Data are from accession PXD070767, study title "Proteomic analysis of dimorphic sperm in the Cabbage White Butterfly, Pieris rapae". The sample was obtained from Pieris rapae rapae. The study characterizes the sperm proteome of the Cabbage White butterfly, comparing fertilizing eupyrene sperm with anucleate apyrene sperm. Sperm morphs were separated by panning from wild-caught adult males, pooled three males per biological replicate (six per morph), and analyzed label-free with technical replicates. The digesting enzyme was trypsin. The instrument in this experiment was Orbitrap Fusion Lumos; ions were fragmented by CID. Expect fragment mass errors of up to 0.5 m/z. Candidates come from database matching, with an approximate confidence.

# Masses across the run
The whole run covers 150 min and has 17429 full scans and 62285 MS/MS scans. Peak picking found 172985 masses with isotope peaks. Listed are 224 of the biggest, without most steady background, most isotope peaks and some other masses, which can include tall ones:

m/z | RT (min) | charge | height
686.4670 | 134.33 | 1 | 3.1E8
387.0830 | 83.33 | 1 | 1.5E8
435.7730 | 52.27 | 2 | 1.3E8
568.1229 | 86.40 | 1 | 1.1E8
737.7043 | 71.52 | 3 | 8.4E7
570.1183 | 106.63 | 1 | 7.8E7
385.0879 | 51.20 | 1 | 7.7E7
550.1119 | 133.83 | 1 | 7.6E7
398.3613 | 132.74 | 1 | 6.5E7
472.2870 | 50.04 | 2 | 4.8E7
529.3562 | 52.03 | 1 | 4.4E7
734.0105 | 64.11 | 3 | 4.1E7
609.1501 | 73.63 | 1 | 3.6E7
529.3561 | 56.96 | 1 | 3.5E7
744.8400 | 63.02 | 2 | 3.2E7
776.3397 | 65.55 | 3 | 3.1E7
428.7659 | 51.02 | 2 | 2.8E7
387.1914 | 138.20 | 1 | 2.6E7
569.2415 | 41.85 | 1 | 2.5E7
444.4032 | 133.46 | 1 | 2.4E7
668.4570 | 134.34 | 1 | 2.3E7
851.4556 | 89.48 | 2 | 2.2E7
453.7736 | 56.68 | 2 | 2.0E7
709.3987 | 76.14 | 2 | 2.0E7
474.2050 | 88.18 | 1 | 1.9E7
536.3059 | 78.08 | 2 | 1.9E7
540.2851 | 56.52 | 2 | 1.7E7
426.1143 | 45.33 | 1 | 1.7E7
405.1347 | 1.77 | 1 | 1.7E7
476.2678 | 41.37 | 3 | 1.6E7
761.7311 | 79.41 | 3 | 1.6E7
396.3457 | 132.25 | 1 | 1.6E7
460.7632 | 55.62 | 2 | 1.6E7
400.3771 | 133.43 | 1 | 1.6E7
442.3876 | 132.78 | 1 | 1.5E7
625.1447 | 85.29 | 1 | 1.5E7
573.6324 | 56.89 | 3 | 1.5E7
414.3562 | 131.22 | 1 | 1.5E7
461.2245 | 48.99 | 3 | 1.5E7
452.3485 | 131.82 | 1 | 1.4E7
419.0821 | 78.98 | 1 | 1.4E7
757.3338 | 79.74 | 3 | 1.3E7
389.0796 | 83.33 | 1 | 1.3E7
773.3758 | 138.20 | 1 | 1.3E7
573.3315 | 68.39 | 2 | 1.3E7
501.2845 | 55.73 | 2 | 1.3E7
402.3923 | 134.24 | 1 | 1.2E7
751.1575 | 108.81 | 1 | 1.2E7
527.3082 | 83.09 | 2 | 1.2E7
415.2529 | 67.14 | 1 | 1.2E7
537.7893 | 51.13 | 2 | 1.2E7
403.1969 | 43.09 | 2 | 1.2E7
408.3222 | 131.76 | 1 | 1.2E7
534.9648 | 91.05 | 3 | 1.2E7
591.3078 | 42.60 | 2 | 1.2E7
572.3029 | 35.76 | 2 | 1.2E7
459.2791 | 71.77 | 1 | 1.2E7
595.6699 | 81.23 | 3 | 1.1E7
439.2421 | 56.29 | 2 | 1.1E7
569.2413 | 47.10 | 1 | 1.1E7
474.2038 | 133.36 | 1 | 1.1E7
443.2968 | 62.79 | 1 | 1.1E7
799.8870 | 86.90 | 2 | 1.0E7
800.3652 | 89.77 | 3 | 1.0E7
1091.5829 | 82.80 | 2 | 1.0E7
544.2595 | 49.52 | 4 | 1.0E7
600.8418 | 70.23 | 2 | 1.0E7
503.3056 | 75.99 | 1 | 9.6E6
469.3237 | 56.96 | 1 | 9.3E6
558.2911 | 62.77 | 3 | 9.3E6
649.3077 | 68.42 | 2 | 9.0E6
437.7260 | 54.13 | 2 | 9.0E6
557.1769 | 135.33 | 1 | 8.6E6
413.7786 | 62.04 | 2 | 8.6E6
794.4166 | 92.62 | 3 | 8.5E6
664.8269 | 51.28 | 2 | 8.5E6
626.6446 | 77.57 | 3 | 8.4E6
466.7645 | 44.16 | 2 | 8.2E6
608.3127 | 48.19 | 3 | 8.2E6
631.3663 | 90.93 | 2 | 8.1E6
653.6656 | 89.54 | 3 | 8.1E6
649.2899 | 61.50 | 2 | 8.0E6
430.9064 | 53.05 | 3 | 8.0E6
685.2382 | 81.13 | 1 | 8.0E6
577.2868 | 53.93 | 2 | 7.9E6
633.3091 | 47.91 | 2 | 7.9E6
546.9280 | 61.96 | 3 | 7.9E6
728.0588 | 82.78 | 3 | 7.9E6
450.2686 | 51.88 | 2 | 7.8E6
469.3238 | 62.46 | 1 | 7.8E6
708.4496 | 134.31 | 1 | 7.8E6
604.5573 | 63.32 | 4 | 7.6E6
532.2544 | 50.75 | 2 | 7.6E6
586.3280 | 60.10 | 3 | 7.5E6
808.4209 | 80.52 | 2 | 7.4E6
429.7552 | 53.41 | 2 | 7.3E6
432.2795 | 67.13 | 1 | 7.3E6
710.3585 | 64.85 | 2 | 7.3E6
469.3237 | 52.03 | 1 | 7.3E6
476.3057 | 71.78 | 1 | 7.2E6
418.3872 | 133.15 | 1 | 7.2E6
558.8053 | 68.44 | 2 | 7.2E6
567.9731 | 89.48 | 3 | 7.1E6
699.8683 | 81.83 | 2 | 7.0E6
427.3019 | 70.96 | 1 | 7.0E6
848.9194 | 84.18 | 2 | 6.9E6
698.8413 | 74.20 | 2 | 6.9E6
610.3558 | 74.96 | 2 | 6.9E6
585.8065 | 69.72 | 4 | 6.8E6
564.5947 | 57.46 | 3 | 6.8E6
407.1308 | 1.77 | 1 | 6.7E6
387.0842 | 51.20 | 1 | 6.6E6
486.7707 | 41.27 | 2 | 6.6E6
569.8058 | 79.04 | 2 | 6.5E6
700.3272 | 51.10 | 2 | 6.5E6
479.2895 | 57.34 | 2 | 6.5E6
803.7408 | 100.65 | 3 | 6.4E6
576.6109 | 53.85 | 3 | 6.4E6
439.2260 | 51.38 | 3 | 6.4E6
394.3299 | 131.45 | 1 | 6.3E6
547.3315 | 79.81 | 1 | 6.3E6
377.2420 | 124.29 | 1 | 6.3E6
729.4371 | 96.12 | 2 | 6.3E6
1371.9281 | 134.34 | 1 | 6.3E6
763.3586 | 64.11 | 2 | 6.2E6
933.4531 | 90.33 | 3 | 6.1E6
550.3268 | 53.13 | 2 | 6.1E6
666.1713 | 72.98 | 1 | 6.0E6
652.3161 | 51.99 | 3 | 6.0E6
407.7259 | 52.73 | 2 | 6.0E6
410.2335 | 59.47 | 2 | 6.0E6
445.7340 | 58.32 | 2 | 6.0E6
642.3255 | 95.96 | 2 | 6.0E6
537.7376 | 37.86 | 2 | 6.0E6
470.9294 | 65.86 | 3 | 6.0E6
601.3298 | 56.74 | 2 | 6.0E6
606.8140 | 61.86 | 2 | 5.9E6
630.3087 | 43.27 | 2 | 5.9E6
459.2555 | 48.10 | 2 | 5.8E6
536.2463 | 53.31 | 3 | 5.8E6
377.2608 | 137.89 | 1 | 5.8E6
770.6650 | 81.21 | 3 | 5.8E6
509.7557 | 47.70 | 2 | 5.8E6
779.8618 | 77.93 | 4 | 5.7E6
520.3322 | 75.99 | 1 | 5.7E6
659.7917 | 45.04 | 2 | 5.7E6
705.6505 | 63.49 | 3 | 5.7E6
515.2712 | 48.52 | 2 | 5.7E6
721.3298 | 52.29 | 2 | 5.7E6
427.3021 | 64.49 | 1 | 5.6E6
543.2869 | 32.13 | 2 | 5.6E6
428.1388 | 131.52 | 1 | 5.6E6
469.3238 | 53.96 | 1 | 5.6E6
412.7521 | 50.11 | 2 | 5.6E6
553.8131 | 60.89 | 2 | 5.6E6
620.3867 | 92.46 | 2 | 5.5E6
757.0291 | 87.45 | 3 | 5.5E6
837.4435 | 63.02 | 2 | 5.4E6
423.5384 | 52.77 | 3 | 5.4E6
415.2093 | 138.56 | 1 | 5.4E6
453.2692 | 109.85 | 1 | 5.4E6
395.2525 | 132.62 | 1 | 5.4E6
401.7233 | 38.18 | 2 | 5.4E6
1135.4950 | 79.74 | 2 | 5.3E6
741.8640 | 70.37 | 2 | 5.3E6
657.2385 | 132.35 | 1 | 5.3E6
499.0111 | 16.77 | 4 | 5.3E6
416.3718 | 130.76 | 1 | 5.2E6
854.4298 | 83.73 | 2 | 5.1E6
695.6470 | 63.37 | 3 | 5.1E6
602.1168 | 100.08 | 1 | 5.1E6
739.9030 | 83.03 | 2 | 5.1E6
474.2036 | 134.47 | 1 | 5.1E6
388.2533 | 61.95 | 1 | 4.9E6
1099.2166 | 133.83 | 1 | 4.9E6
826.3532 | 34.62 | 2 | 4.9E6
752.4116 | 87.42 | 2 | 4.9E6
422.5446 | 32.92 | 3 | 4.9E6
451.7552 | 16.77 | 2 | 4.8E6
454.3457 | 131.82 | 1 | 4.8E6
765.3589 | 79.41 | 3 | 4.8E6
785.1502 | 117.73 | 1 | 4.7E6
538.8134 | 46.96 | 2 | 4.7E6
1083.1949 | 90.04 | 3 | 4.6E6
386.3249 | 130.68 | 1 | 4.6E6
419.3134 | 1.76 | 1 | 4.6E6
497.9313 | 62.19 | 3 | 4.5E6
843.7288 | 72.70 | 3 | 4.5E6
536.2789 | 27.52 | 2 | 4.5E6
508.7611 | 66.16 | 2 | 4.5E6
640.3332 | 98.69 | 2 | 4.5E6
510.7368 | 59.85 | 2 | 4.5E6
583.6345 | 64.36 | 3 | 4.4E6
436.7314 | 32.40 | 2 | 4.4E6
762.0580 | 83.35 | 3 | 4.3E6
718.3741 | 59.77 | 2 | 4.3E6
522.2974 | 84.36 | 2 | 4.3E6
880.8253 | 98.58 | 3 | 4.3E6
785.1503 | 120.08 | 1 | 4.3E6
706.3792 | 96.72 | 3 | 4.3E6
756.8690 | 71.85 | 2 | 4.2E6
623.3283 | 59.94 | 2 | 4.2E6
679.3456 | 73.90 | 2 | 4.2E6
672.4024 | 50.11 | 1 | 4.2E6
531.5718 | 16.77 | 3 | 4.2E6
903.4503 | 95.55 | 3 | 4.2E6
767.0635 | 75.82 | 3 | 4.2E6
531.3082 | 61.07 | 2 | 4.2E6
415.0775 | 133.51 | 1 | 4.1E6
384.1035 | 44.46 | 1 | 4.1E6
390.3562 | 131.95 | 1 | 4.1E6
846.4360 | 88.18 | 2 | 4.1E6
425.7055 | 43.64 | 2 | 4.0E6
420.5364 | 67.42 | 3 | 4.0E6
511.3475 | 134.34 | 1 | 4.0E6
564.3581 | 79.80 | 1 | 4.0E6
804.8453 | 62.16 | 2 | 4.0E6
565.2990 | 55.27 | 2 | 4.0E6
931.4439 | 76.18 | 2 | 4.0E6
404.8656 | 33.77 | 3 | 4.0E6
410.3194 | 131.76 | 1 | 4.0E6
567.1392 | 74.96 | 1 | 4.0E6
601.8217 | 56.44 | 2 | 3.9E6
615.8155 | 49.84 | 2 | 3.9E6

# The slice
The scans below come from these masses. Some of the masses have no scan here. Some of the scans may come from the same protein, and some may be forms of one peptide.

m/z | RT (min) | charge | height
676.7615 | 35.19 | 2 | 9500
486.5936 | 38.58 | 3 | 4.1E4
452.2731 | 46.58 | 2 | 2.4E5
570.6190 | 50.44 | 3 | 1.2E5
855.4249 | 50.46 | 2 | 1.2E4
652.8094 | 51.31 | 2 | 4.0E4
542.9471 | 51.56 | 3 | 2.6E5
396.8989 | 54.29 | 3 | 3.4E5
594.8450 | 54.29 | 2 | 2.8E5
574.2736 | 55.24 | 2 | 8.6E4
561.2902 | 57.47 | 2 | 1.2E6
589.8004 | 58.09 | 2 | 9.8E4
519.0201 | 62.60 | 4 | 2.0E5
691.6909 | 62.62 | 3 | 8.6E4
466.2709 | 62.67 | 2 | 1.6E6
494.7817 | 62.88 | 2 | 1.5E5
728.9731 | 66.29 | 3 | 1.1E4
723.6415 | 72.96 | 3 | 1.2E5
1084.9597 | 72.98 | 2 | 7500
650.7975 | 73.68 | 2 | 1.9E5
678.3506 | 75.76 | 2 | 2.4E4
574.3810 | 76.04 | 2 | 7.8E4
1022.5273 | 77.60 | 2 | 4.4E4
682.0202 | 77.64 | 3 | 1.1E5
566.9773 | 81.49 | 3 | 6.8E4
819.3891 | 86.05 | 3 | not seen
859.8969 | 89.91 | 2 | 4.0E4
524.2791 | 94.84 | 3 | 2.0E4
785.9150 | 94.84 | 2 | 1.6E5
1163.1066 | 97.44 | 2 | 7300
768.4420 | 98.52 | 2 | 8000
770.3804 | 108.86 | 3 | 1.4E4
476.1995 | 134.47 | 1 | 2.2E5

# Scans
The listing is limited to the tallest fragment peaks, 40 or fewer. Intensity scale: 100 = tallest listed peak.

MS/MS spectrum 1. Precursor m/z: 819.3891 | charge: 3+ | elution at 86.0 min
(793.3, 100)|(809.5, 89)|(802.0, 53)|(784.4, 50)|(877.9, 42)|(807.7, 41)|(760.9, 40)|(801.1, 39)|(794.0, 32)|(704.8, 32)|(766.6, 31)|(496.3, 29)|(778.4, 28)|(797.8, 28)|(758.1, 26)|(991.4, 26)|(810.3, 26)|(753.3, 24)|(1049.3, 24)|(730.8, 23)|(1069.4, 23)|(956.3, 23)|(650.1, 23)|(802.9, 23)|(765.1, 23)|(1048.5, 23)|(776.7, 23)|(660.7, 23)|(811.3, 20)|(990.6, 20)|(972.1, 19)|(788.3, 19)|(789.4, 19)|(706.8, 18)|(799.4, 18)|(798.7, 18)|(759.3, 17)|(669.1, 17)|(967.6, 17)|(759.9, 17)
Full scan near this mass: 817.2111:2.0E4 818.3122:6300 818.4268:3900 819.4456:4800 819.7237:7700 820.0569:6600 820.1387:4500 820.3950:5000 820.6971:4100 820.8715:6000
Candidates: {"QAAAYGC[Carbamidomethyl]GVLAQFAGPQFAAAC[Carbamidomethyl]AR": 0.60}
Marked peaks:
496.3,y9^2+ or b10^2+
669.1,b13^2+
704.8,b14^2+
766.6,y7
990.6,b20^2+
991.4,y9 or b10
1048.5,y10

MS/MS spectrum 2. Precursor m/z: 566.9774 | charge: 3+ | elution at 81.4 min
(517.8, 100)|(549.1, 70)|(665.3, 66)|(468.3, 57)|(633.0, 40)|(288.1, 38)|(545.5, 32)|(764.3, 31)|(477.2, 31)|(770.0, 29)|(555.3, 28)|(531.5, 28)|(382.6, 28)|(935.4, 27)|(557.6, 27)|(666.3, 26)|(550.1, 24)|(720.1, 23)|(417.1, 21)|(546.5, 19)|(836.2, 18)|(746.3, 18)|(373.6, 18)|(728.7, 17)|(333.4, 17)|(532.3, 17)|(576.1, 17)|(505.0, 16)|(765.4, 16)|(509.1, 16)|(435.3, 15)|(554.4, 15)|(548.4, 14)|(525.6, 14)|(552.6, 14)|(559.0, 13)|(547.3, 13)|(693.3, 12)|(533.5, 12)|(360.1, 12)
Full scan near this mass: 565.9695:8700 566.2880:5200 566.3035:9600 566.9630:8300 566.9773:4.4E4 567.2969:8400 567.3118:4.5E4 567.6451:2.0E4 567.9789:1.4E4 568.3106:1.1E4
Candidates: {"KSFNVPYVVTFELR": 0.99}
Marked peaks:
288.1,y2
382.6,y6^2+
417.1,y3
468.3,b8^2+
477.2,b4
517.8,b9^2+
576.1,b5
633.0,b11-H2O^2+
665.3,y5
666.3,y5 isotope
746.3,y6-H2O
764.3,y6
765.4,y6 isotope
836.2,b7
935.4,b8

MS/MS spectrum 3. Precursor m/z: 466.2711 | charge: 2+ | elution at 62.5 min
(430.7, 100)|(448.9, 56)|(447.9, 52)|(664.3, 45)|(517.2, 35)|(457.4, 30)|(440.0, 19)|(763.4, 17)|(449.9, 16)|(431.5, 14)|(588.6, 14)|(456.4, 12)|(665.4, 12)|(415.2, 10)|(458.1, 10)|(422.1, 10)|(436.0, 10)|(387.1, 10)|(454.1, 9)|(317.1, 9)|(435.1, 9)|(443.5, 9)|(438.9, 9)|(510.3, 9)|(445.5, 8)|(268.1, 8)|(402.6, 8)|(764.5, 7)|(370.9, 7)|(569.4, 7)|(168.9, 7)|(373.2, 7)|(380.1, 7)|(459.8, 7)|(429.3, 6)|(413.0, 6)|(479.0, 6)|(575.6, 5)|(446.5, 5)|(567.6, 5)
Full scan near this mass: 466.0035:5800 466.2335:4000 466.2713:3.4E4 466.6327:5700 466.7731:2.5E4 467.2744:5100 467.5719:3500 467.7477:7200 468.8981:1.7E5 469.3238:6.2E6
Candidates: {"APVFSLAAR": 0.99}
Marked peaks:
168.9,b2
268.1,b3
317.1,y3
373.2,y7-H2O^2+
415.2,b4
430.7,y8^2+
457.4,parent-H2O^2+
517.2,y5
664.3,y6
665.4,y6 isotope
763.4,y7
764.5,y7 isotope

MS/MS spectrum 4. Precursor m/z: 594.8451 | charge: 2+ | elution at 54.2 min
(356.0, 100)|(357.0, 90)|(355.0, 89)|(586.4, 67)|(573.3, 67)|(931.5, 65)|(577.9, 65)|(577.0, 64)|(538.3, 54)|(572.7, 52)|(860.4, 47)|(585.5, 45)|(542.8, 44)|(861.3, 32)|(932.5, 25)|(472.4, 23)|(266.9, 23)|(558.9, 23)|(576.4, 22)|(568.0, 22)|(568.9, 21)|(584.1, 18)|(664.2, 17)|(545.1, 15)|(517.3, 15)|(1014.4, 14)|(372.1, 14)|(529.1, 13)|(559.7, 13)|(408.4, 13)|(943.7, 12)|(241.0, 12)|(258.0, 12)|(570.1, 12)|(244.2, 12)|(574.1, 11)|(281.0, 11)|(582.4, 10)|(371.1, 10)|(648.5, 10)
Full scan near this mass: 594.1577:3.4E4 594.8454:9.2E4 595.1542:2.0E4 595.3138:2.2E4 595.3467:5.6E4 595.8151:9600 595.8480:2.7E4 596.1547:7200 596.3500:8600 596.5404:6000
Candidates: {"TRAPVFSLAAR": 0.99}
Marked peaks:
241.0,b2-NH3
258.0,b2
472.4,b9^2+
517.3,y5
585.5,parent-H2O^2+
664.2,y6
860.4,y8
861.3,y8 isotope
931.5,y9
932.5,y9 isotope
943.7,b9
1014.4,b10

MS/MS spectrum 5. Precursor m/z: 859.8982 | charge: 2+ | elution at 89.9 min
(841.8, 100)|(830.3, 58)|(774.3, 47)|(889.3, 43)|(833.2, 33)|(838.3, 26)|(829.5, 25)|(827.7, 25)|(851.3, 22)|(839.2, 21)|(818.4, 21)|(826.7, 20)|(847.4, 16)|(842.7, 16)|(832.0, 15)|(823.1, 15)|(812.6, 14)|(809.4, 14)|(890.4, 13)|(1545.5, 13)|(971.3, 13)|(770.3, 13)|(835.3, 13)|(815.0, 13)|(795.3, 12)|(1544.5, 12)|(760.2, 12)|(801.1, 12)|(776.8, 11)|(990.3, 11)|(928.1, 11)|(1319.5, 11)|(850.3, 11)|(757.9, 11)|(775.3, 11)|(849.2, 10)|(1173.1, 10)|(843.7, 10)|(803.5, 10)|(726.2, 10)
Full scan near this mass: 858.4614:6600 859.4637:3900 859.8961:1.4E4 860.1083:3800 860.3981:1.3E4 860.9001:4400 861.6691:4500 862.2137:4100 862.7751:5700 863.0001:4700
Candidates: {"[Acetyl]-SASLDSNLDPMEEIR": 0.90}
Marked peaks:
774.3,y6
775.3,y6 isotope
795.3,y14^2+
830.3,b8
889.3,y7
890.4,y7 isotope
1544.5,b14
1545.5,b14 isotope

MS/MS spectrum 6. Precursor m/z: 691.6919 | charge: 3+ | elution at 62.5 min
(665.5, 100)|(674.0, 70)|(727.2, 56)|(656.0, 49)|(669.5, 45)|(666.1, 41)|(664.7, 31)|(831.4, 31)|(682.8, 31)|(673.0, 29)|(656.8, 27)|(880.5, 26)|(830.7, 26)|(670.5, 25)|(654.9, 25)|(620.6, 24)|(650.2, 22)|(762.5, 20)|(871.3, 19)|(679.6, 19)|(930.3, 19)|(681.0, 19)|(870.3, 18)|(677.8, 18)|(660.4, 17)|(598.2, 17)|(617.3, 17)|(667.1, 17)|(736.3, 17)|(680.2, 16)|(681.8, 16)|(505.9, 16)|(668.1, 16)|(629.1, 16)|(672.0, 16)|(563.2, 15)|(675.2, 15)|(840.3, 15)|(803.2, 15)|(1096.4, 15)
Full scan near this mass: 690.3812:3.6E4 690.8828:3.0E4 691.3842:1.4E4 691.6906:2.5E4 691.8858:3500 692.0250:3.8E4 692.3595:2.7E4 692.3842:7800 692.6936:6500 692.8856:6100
Candidates: {"TLVVHADPDDLGIGGHELSK": 0.99}
Marked peaks:
505.9,y10^2+
563.2,y11^2+
617.3,b12^2+
620.6,y18^3+ or y12^2+
669.5,y13^2+
674.0,b13^2+
727.2,y7 or y14^2+
736.3,b7
762.5,y15^2+
831.4,y16^2+
840.3,y8
880.5,y17^2+ or y9-NH3
930.3,y18^2+

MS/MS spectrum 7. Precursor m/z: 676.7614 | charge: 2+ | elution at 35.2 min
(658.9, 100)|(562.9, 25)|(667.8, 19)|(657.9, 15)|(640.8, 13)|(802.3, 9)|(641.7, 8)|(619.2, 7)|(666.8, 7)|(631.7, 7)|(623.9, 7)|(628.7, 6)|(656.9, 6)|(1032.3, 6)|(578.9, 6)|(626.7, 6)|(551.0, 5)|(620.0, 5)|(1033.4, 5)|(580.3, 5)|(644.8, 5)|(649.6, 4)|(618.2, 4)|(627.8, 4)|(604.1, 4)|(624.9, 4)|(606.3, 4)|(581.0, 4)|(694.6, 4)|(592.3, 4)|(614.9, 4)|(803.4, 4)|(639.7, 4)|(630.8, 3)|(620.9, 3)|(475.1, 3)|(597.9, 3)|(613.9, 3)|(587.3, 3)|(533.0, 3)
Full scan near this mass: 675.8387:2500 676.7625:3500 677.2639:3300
Candidates: {"C[Carbamidomethyl]C[Carbamidomethyl]DDPNSSLER": 0.60}
Marked peaks:
533.0,b4-H2O
551.0,b4
667.8,parent-H2O^2+
802.3,y7
803.4,y7 isotope

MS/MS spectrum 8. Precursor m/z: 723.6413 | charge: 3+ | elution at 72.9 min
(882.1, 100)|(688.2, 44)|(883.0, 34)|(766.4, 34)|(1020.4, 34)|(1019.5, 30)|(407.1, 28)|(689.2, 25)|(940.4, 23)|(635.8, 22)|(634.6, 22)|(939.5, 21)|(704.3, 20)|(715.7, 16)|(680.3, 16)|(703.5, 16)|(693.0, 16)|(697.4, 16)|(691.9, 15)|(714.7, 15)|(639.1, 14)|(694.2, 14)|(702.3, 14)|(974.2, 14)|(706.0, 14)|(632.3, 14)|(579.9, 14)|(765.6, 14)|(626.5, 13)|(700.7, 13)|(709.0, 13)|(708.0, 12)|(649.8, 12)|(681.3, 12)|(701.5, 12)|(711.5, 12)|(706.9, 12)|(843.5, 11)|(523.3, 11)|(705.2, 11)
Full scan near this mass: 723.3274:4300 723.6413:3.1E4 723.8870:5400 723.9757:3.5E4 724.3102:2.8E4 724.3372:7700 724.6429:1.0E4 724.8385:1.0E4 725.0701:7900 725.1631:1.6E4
Candidates: {"HGDYAC[Carbamidomethyl]PMIIKEDTMDC[Carbamidomethyl]L": 0.99}
Marked peaks:
407.1,y3
523.3,b9^2+
579.9,b10^2+
639.1,y5
704.3,b6
705.2,b6 isotope
882.1,b15^2+
939.5,b16^2+
1019.5,b17^2+

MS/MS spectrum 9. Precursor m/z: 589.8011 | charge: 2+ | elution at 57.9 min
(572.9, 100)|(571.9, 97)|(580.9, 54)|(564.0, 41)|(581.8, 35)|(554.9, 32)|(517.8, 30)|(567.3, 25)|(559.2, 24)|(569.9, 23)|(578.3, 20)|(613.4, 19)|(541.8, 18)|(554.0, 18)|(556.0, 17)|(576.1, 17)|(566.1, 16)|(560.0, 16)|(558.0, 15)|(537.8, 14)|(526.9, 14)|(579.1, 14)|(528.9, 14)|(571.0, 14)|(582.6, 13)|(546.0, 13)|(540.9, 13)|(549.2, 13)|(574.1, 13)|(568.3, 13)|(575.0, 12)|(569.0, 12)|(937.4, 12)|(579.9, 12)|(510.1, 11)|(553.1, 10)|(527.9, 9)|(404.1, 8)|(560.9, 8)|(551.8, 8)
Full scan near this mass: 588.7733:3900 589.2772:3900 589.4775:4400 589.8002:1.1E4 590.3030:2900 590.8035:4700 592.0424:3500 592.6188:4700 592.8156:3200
Candidates: {"[Carbamidomethyl]-SPGPAVYFQR": 0.30}
Marked peaks:
517.8,y9^2+
580.9,parent-H2O^2+
613.4,y4
937.4,y8

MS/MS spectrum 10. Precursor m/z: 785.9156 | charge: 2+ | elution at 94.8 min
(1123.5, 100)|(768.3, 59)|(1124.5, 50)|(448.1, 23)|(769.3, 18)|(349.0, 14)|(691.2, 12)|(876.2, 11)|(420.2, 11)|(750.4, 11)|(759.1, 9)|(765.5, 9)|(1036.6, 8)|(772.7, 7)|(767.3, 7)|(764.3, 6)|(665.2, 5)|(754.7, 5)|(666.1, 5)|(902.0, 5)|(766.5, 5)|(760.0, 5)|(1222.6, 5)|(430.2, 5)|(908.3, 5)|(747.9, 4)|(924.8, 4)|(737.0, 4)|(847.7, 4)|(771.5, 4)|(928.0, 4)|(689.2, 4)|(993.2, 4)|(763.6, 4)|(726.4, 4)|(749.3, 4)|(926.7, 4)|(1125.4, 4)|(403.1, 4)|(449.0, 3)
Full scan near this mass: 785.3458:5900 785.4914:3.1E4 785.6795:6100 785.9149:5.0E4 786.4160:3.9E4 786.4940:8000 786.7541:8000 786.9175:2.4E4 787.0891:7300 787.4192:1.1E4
Compared with scan 2, the neutral mass is about 128.09 Da lighter. Recurring here: that scan's y5 and y6. Shifted by that mass: scan 2's b4 to 349.0 (b3 here), b5 to 448.1 (b4 here).
Candidates: {"SFNVPYVVTFELR": 0.90}
Marked peaks:
349.0,b3
420.2,a4
430.2,b4-H2O
448.1,b4
449.0,b4 isotope
665.2,y5
691.2,b6-NH3
764.3,y6
1123.5,y9
1124.5,y9 isotope
1222.6,y10

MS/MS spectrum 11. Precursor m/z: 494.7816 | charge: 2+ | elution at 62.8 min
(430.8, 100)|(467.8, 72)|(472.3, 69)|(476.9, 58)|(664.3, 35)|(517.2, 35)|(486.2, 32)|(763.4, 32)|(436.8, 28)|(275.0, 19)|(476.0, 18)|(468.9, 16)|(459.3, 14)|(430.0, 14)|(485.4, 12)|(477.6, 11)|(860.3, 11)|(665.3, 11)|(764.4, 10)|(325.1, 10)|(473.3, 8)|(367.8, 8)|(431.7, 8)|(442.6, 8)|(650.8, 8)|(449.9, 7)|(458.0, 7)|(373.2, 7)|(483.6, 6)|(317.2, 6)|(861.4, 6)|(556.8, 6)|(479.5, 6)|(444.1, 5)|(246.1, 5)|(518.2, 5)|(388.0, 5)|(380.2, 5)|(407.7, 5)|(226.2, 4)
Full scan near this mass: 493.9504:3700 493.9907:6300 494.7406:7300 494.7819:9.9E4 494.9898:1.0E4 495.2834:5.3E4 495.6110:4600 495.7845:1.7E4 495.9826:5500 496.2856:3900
Compared with scan 3, the neutral mass is about 57.02 Da heavier. Shared peaks include scan 3's y3, y5, y6, y7 and y8^2+. Shifted by that mass: that scan's b2 to 226.2, b3 to 325.1, b4 to 472.3.
Candidates: {"[Carbamidomethyl]-APVFSLAAR": 0.85}
Marked peaks:
226.2,b2
246.1,y2
317.2,y3
325.1,b3
430.0,y4
430.8,y8^2+
444.1,a4
472.3,b4
473.3,b4 isotope
517.2,y5
518.2,y5 isotope
664.3,y6
665.3,y6 isotope
763.4,y7
764.4,y7 isotope
860.3,y8
861.4,y8 isotope

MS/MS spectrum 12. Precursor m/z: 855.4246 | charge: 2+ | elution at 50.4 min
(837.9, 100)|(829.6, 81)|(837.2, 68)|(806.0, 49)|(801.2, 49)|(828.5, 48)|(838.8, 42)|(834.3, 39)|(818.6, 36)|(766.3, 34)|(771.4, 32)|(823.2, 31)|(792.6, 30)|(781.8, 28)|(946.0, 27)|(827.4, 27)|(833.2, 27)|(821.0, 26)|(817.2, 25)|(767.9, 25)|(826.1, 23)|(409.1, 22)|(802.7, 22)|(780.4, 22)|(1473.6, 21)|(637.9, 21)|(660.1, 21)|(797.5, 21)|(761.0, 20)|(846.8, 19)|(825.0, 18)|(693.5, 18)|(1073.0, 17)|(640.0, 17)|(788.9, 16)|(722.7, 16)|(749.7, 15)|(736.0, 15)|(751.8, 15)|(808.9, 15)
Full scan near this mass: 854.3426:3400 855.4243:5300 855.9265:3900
Candidates: {"HVGDLGNIEAQDGGVTK": 0.90}
Marked peaks:
409.1,b4
693.5,b7
1473.6,y15

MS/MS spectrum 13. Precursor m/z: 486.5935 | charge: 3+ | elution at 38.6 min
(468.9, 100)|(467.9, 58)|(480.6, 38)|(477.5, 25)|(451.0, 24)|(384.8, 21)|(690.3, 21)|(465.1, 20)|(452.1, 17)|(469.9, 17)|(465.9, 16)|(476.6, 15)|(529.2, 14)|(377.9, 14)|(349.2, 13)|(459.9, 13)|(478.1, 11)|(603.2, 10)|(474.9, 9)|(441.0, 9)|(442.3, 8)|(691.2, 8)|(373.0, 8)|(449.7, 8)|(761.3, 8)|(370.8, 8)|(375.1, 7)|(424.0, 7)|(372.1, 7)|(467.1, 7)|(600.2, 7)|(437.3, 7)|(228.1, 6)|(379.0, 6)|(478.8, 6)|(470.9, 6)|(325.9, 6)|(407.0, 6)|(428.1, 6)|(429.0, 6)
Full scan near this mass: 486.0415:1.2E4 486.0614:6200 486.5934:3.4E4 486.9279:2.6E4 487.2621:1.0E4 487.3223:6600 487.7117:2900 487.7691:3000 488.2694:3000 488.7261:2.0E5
Candidates: {"RDEKPAASDLISR": 0.90}
Marked peaks:
349.2,b6^2+
375.1,y3
384.8,b7^2+
428.1,b8^2+
465.1,y9^2+
476.6,b9-H2O^2+
480.6,parent-H2O^3+
529.2,b4 or y10^2+
603.2,y5
690.3,y6
691.2,y6 isotope
761.3,y7

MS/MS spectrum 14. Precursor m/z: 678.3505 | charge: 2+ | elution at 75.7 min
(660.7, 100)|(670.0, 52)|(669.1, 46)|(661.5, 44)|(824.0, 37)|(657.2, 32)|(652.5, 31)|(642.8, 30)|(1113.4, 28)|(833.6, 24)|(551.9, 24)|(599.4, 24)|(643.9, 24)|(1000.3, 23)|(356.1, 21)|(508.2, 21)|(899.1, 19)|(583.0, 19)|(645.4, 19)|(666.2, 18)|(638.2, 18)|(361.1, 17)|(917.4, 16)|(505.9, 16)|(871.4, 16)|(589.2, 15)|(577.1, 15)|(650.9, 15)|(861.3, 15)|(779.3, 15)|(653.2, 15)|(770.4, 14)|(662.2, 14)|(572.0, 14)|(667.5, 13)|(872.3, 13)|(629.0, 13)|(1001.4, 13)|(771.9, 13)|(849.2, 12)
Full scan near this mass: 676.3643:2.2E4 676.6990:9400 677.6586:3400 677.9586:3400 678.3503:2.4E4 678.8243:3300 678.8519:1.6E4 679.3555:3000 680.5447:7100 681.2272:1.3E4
Candidates: {"NQLETYVFSVR": 0.99}
Marked peaks:
356.1,b3
361.1,y3
508.2,y4
669.1,parent-H2O^2+
770.4,y6
871.4,y7
1000.3,y8
1001.4,y8 isotope
1113.4,y9

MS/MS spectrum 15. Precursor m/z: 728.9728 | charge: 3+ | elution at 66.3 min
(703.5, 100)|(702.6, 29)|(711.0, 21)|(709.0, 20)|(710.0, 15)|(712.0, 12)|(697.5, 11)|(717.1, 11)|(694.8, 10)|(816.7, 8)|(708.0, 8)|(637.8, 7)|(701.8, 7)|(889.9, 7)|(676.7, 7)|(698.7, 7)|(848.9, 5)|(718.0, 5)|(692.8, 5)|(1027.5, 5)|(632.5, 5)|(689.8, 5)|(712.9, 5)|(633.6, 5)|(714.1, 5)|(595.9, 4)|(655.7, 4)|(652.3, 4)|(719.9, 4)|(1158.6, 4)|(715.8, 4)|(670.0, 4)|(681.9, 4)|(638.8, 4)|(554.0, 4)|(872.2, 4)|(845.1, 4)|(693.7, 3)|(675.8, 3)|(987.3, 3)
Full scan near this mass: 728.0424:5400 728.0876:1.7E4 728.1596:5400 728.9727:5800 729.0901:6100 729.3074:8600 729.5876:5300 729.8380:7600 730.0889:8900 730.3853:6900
Candidates: {"HGDYAC[Carbamidomethyl]PMIIKEDTM[Oxidation]DC[Carbamidomethyl]L": 0.80, "HGDYAC[Carbamidomethyl]PM[Oxidation]IIKEDTMDC[Carbamidomethyl]L": 0.05}
Too few site-determining ions to place the modification firmly.
Marked peaks under the best match:
692.8,y11^2+
889.9,b15^2+
1158.6,b10

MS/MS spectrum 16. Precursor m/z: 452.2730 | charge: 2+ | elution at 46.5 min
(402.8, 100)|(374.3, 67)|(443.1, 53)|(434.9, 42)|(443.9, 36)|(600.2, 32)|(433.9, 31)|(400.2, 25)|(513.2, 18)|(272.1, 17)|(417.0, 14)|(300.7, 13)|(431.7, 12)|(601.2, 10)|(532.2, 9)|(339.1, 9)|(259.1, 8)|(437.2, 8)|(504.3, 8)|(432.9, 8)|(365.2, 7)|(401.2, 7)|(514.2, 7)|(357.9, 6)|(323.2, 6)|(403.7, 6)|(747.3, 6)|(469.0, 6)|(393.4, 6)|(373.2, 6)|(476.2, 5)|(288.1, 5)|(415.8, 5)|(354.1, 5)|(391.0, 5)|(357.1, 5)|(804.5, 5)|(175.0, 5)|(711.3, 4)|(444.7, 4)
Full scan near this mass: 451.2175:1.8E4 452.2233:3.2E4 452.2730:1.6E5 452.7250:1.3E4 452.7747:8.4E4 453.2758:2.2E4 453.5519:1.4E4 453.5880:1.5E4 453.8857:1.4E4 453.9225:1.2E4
Candidates: {"VGFSLKPR": 0.99}
Marked peaks:
175.0,y1
272.1,y2
300.7,y5^2+
373.2,b4-H2O
374.3,y6^2+
400.2,y3
401.2,y3 isotope
402.8,y7^2+
443.1,parent-H2O^2+
476.2,a5
504.3,b5
513.2,y4
514.2,y4 isotope
600.2,y5
601.2,y5 isotope
747.3,y6
804.5,y7

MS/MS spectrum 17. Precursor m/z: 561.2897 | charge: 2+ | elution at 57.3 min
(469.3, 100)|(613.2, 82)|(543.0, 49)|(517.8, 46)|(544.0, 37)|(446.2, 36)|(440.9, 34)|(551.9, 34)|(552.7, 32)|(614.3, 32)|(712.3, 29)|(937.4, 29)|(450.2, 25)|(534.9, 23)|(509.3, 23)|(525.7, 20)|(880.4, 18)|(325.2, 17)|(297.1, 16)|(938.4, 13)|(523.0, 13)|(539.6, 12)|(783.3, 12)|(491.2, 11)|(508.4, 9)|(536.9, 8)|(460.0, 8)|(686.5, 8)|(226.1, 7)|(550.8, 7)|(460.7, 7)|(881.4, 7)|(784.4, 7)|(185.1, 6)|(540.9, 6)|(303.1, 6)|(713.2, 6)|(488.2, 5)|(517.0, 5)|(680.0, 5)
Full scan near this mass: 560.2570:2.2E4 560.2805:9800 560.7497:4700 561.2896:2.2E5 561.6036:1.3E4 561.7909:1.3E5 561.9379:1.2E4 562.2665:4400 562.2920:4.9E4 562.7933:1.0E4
Candidates: {"SPGPAVYFQR": 0.99}
Marked peaks:
185.1,b2
303.1,y2
440.9,y7^2+
450.2,y3
469.3,y8^2+
491.2,b6-H2O
509.3,b6
517.8,y9^2+
551.9,parent-H2O^2+
613.2,y4
614.3,y4 isotope
712.3,y5
713.2,y5 isotope
783.3,y6
784.4,y6 isotope
880.4,y7
881.4,y7 isotope
937.4,y8
938.4,y8 isotope

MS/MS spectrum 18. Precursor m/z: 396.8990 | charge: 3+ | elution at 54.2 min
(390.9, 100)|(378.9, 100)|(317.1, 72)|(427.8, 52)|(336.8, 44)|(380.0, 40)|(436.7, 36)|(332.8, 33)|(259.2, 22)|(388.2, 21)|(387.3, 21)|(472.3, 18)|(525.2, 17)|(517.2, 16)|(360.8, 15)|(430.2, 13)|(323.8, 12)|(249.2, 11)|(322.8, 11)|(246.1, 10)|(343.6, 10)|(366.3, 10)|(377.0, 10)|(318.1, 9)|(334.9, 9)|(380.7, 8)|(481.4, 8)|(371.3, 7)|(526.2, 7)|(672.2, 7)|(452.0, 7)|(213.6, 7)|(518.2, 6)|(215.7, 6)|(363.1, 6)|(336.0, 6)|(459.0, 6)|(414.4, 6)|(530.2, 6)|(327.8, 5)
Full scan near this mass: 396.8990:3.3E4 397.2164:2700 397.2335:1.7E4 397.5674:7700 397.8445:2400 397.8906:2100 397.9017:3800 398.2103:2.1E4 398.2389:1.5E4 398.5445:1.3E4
Relative to scan 11, this peptide measures about 200.13 Da heavier. Shared peaks include scan 11's y2, y3, y4 and y5. Shifted by that mass: that scan's b3 to 525.2 (b5 here), b4 to 672.2 (b6 here).
Candidates: {"TRAPVFSLAAR": 0.99}
Marked peaks:
213.6,b4^2+
215.7,y4^2+
246.1,y2
259.2,y5^2+
317.1,y3
323.8,y6-H2O^2+
327.8,b6-H2O^2+
332.8,y6^2+
336.8,b6^2+
371.3,b7-H2O^2+
380.7,b7^2+
390.9,parent-H2O^3+
427.8,b8-H2O^2+
430.2,y4
436.7,b8^2+
472.3,b9^2+
517.2,y5
518.2,y5 isotope
525.2,b5
526.2,b5 isotope
672.2,b6

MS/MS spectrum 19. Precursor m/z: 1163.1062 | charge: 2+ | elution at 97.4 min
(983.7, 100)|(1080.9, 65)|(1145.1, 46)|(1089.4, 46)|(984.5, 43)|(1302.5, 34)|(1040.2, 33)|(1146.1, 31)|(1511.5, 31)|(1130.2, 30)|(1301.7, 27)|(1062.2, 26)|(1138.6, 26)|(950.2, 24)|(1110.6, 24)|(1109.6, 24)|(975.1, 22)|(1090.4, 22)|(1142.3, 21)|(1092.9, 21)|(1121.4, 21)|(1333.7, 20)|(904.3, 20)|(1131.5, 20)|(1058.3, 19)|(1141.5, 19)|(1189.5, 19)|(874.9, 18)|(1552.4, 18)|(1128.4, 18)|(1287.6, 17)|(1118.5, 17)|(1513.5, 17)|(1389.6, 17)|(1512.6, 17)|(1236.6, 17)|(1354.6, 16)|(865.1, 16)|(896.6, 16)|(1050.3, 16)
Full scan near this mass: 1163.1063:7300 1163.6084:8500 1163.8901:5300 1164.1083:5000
Candidates: {"FVLPNENPLLVNYSYLTGSGK": 0.60}
Marked peaks:
983.7,y18^2+
1040.2,y19^2+
1089.4,y10
1090.4,y10 isotope
1236.6,b11
1301.7,y12
1333.7,b12-NH3
1511.5,y14
1512.6,y14 isotope
1513.5,b13

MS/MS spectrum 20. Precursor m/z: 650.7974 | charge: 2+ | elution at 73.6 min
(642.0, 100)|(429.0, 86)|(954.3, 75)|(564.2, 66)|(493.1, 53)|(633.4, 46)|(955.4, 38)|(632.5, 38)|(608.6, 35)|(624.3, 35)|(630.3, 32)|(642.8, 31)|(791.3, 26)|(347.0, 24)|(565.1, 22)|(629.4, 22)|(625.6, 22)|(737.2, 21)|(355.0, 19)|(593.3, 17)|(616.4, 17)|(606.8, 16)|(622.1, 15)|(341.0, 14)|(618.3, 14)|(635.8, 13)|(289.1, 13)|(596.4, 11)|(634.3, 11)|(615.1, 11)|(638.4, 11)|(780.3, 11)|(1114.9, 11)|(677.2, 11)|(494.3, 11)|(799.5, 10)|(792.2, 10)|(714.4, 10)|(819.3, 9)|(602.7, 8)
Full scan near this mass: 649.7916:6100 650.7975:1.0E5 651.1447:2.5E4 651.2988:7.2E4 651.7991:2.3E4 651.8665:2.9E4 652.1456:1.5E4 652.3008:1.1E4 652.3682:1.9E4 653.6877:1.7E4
Candidates: {"WC[Carbamidomethyl]YNLAGFNR": 0.99}
Marked peaks:
289.1,y2
347.0,b2
493.1,y4
494.3,y4 isotope
564.2,y5
565.1,y5 isotope
642.0,parent-H2O^2+
677.2,y6
737.2,b5
780.3,a6
791.3,y7
792.2,y7 isotope
954.3,y8
955.4,y8 isotope

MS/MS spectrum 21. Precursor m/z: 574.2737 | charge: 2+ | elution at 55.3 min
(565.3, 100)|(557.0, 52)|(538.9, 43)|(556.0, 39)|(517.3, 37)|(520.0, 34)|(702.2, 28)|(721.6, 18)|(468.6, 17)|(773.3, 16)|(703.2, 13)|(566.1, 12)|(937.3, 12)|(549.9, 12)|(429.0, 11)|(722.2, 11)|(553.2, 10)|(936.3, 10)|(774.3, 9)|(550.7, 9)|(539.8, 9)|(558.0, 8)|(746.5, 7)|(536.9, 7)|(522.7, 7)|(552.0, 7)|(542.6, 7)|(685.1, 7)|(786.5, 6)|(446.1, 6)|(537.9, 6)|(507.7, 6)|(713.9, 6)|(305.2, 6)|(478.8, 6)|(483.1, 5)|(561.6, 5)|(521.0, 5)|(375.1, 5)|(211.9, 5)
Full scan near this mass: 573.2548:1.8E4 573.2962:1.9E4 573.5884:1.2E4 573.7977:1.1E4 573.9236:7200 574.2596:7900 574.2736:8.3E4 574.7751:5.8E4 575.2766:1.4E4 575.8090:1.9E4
Candidates: {"NPYAYSFGTK": 0.99}
Marked peaks:
211.9,b2
305.2,y3
375.1,b3
429.0,b4-NH3
446.1,b4
468.6,y8^2+
517.3,y9^2+
538.9,y5
539.8,y5 isotope
565.3,parent-H2O^2+
685.1,y6-NH3
702.2,y6
703.2,y6 isotope
773.3,y7
774.3,y7 isotope
936.3,y8

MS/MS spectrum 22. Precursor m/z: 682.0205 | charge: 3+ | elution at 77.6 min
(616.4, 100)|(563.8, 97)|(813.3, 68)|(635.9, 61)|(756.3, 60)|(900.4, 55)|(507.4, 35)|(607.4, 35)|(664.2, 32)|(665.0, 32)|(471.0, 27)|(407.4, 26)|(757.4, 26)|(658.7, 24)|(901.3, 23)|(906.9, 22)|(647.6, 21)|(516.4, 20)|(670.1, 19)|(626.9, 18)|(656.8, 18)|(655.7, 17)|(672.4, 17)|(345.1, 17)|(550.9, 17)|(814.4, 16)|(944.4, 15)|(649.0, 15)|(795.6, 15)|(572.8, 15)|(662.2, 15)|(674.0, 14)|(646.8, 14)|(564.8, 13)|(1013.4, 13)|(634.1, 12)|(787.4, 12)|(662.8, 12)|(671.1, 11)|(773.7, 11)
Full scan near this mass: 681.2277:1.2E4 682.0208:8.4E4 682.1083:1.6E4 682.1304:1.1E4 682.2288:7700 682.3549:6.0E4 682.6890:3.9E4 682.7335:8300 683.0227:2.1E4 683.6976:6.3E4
Candidates: {"VC[Carbamidomethyl]IQDSQISLSGPNSIIGR": 0.99}
Marked peaks:
345.1,y3
407.4,y8^2+
507.4,y10^2+
516.4,b9^2+
550.9,y11^2+
563.8,b10-H2O^2+
572.8,b10^2+
607.4,y12^2+
616.4,b11^2+
635.9,b12-H2O^2+
756.3,y7
757.4,y7 isotope
813.3,y8
814.4,y8 isotope
900.4,y9
901.3,y9 isotope
906.9,b17^2+
944.4,b8
1013.4,b9-H2O or y10

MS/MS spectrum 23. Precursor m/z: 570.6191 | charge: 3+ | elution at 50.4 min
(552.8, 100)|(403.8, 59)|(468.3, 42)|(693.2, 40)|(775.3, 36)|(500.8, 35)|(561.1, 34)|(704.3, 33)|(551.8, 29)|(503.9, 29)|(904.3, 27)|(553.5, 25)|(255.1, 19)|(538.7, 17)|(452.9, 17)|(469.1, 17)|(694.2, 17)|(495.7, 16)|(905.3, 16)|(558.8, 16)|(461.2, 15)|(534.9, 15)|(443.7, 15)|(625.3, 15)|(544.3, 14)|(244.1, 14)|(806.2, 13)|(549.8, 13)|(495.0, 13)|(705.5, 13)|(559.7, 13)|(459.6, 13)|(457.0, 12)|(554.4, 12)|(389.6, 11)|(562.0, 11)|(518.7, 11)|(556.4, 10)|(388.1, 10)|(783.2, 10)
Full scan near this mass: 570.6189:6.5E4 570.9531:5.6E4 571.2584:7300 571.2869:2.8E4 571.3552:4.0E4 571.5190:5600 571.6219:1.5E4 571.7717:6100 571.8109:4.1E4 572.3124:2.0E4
Candidates: {"HVGDLGNIEAQDGGVTK": 0.90}
Marked peaks:
388.1,y8^2+
403.8,b8^2+
443.7,y9-H2O^2+
452.9,y9^2+
461.2,y5
468.3,b9^2+
503.9,b10^2+
558.8,b11-H2O^2+
561.1,b6-H2O
562.0,b6-H2O isotope
625.3,b12^2+
693.2,b7
694.2,b7 isotope
704.3,y7
705.5,y7 isotope
775.3,y8
806.2,b8
904.3,y9
905.3,y9 isotope

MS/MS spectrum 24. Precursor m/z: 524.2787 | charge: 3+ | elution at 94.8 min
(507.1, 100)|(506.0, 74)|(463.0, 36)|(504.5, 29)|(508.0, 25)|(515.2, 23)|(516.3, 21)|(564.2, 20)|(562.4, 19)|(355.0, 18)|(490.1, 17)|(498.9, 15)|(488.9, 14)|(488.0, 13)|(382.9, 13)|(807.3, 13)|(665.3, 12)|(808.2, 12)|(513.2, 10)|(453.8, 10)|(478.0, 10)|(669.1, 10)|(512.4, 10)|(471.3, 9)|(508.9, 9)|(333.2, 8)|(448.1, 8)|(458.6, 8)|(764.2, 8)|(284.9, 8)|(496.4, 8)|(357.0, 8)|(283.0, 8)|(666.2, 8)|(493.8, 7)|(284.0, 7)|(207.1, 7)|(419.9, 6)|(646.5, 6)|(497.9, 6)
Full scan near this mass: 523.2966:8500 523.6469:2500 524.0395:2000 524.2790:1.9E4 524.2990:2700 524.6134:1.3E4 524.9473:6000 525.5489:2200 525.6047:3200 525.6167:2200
The same neutral mass as scan 10, in a different charge state and at about the same time. The peaks in common include that scan's b4, y5 and y6.
Candidates: {"SFNVPYVVTFELR": 0.90}
Marked peaks:
207.1,a2
333.2,y5^2+
355.0,b6^2+
382.9,y6^2+
448.1,b4
453.8,b8^2+
504.5,b9^2+
562.4,y9^2+
564.2,y4
665.3,y5
669.1,y11^2+
764.2,y6
807.3,b7

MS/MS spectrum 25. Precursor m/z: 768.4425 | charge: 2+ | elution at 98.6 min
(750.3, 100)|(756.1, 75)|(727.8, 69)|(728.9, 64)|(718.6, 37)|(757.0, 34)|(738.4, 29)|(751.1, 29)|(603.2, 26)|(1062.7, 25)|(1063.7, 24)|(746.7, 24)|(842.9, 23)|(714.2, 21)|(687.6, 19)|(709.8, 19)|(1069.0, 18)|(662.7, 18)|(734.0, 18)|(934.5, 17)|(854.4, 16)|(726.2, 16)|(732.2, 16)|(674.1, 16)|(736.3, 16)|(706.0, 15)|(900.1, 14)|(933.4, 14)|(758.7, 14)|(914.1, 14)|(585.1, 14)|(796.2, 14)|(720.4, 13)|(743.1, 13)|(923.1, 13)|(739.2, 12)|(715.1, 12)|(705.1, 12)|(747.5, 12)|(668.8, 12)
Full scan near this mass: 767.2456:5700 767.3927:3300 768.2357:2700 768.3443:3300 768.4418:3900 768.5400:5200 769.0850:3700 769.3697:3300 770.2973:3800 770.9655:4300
Candidates: {"AVPLLAALIAEPDSR": 0.90}
Marked peaks:
603.2,y5
674.1,y6
933.4,b10
1062.7,b11

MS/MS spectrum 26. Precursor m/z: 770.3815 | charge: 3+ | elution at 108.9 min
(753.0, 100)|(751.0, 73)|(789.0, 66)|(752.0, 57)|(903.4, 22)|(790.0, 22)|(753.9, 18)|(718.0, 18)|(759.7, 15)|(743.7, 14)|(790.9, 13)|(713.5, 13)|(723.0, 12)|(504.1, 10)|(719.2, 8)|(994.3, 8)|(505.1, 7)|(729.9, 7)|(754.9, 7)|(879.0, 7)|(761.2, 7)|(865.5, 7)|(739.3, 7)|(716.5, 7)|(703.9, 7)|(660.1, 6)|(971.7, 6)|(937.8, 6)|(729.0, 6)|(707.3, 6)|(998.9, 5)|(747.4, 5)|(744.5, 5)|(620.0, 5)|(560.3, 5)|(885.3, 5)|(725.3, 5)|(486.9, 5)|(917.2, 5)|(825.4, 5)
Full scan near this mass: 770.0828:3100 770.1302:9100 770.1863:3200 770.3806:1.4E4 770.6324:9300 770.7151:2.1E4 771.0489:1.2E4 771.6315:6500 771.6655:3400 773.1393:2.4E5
Candidates: {"ASRDDDVEEAVKEFVDIMLK": 0.90}
Marked peaks:
504.1,y4
660.1,b6
713.5,b13-H2O^2+
718.0,y6 or y18^3+
723.0,b13^2+
825.4,y14^2+
903.4,b16^2+
994.3,y8

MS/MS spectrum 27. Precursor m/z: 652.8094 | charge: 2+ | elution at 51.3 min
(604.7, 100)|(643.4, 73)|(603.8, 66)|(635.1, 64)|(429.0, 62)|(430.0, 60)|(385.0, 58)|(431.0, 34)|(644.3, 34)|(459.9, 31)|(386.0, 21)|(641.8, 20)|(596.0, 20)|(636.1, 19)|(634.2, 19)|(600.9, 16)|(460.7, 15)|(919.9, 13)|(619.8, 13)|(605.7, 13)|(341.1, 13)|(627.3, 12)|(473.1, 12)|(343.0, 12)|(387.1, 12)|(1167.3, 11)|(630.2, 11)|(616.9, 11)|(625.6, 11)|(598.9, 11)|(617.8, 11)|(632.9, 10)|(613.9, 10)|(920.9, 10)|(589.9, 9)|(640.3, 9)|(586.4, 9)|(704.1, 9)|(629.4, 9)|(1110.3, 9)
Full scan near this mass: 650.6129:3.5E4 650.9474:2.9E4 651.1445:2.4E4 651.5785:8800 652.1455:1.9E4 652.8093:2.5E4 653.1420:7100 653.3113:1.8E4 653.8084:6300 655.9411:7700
Candidates: {"HGDYAC[Carbamidomethyl]PMIIK": 0.90}
Marked peaks:
473.1,b4
643.4,parent-H2O^2+
704.1,b6
1110.3,y9

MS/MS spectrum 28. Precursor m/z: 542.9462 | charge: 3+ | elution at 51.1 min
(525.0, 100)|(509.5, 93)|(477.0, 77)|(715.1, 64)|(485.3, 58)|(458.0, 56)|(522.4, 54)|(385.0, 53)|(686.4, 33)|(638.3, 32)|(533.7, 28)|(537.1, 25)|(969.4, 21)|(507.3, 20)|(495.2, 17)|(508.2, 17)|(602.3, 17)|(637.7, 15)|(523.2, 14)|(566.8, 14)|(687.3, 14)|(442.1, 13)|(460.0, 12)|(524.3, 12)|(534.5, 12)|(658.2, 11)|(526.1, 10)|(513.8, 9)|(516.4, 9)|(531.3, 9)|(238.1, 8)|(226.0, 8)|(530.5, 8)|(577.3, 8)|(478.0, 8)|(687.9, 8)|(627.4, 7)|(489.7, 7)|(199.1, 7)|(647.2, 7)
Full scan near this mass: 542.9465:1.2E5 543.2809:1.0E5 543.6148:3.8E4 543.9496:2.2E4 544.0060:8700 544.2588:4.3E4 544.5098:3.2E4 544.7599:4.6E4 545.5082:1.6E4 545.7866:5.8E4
Candidates: {"TPGPAAYPPHLYNTK": 0.99}
Marked peaks:
199.1,b2
238.1,b3-H2O
458.0,y12^3+
477.0,y13^3+
485.3,y8^2+
495.2,b6 or b10^2+
507.3,y4-H2O
509.5,y14^3+
525.0,y4
526.1,y4 isotope
537.1,parent-H2O^3+
566.8,y9^2+
602.3,y10^2+
637.7,y11^2+
638.3,y5
658.2,b7
686.4,y12^2+
715.1,y13^2+
969.4,y8

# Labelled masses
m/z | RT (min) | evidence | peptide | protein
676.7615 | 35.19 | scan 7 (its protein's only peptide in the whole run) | C[Carbamidomethyl]C[Carbamidomethyl]DDPNSSLER (uncertain) | Protein FAM136A (A0A9P0TKW1), if the peptide is right (rests on one peptide)
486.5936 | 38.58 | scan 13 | RDEKPAASDLISR | EF-hand domain-containing protein (A0A9P0U330)
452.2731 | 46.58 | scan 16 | VGFSLKPR | Outer dense fiber protein 3B (A0A821Y6J0)
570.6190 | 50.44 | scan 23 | HVGDLGNIEAQDGGVTK | Superoxide dismutase [Cu-Zn] (A0A3S5HJH2)
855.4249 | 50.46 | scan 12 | HVGDLGNIEAQDGGVTK | Superoxide dismutase [Cu-Zn] (A0A3S5HJH2)
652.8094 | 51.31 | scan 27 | HGDYAC[Carbamidomethyl]PMIIK | Outer dense fiber protein 3B (A0A821Y6J0)
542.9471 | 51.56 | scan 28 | TPGPAAYPPHLYNTK | Outer dense fiber protein 3B (A0A821Y6J0)
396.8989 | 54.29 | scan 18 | TRAPVFSLAAR | Outer dense fiber protein 3B (A0A821Y6J0)
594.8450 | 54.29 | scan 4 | TRAPVFSLAAR | Outer dense fiber protein 3B (A0A821Y6J0)
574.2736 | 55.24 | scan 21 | NPYAYSFGTK | Outer dense fiber protein 3B (A0A821Y6J0)
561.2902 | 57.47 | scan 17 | SPGPAVYFQR | Outer dense fiber protein 3B (A0A821Y6J0)
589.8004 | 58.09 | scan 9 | [Carbamidomethyl]-SPGPAVYFQR (only a guess) | Outer dense fiber protein 3B (A0A821Y6J0), if the peptide is right
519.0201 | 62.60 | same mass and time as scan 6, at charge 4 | TLVVHADPDDLGIGGHELSK | Superoxide dismutase [Cu-Zn] (A0A3S5HJH2)
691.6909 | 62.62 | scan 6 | TLVVHADPDDLGIGGHELSK | Superoxide dismutase [Cu-Zn] (A0A3S5HJH2)
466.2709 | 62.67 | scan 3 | APVFSLAAR | Outer dense fiber protein 3B (A0A821Y6J0)
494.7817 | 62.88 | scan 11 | [Carbamidomethyl]-APVFSLAAR | Outer dense fiber protein 3B (A0A821Y6J0)
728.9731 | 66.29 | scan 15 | HGDYAC[Carbamidomethyl]PMIIKEDTM[Oxidation]DC[Carbamidomethyl]L (site uncertain) | Outer dense fiber protein 3B (A0A821Y6J0)
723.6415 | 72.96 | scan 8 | HGDYAC[Carbamidomethyl]PMIIKEDTMDC[Carbamidomethyl]L | Outer dense fiber protein 3B (A0A821Y6J0)
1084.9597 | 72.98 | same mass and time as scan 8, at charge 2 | HGDYAC[Carbamidomethyl]PMIIKEDTMDC[Carbamidomethyl]L | Outer dense fiber protein 3B (A0A821Y6J0)
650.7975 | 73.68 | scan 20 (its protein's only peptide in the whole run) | WC[Carbamidomethyl]YNLAGFNR | Cytochrome b-c1 complex subunit 7 (A0A821QWE1) (rests on one peptide)
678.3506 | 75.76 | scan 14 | NQLETYVFSVR | Hsp70-2
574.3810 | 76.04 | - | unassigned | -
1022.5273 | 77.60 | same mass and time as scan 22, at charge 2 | VC[Carbamidomethyl]IQDSQISLSGPNSIIGR | Superoxide dismutase [Cu-Zn] (A0A3S5HJH2)
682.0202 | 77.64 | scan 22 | VC[Carbamidomethyl]IQDSQISLSGPNSIIGR | Superoxide dismutase [Cu-Zn] (A0A3S5HJH2)
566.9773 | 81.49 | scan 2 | KSFNVPYVVTFELR | Peptidase M14 domain-containing protein (A0A821SYC8)
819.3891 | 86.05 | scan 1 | QAAAYGC[Carbamidomethyl]GVLAQFAGPQFAAAC[Carbamidomethyl]AR (uncertain) | TOG domain-containing protein (A0A9P0TLU5), if the peptide is right
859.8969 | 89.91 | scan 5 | [Acetyl]-SASLDSNLDPMEEIR | EF-hand domain-containing protein (A0A9P0U330)
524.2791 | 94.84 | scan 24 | SFNVPYVVTFELR | Peptidase M14 domain-containing protein (A0A821SYC8)
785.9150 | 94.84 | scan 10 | SFNVPYVVTFELR | Peptidase M14 domain-containing protein (A0A821SYC8)
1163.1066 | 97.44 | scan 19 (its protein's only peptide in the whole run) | FVLPNENPLLVNYSYLTGSGK (uncertain) | F-box only protein 39 (A0A821LKD0), if the peptide is right (rests on one peptide)
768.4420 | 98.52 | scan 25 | AVPLLAALIAEPDSR | TOG domain-containing protein (A0A9P0TLU5)
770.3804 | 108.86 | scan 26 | ASRDDDVEEAVKEFVDIMLK | EF-hand domain-containing protein (A0A9P0U330)
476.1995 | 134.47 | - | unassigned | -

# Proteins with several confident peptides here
- Scans 2, 10 and 24: 2 peptides of Peptidase M14 domain-containing protein (PMACD_LOCUS8455, A0A821SYC8, Pieris macdunnoughi). These scans cover residues 118-131 of its 197 residues.
- Scans 3, 4, 8, 11, 15, 16, 17, 18, 21, 27 and 28: 8 peptides of Outer dense fiber protein 3B (PMACD_LOCUS16251, A0A821Y6J0, Pieris macdunnoughi). These scans cover residues 143-160, 167-177, 187-201 and 203-230 of its 230 residues. Scan 9 may belong here too.
- Scans 5, 13 and 26: 3 peptides of EF-hand domain-containing protein (PIBRA_LOCUS13977, A0A9P0U330, Pieris brassicae). These scans cover residues 2-16, 52-64 and 150-169 of its 222 residues.
- Scans 6, 12, 22 and 23: 3 peptides of Superoxide dismutase [Cu-Zn] (A0A3S5HJH2, Pieris rapae). These scans cover residues 79-134 of its 154 residues.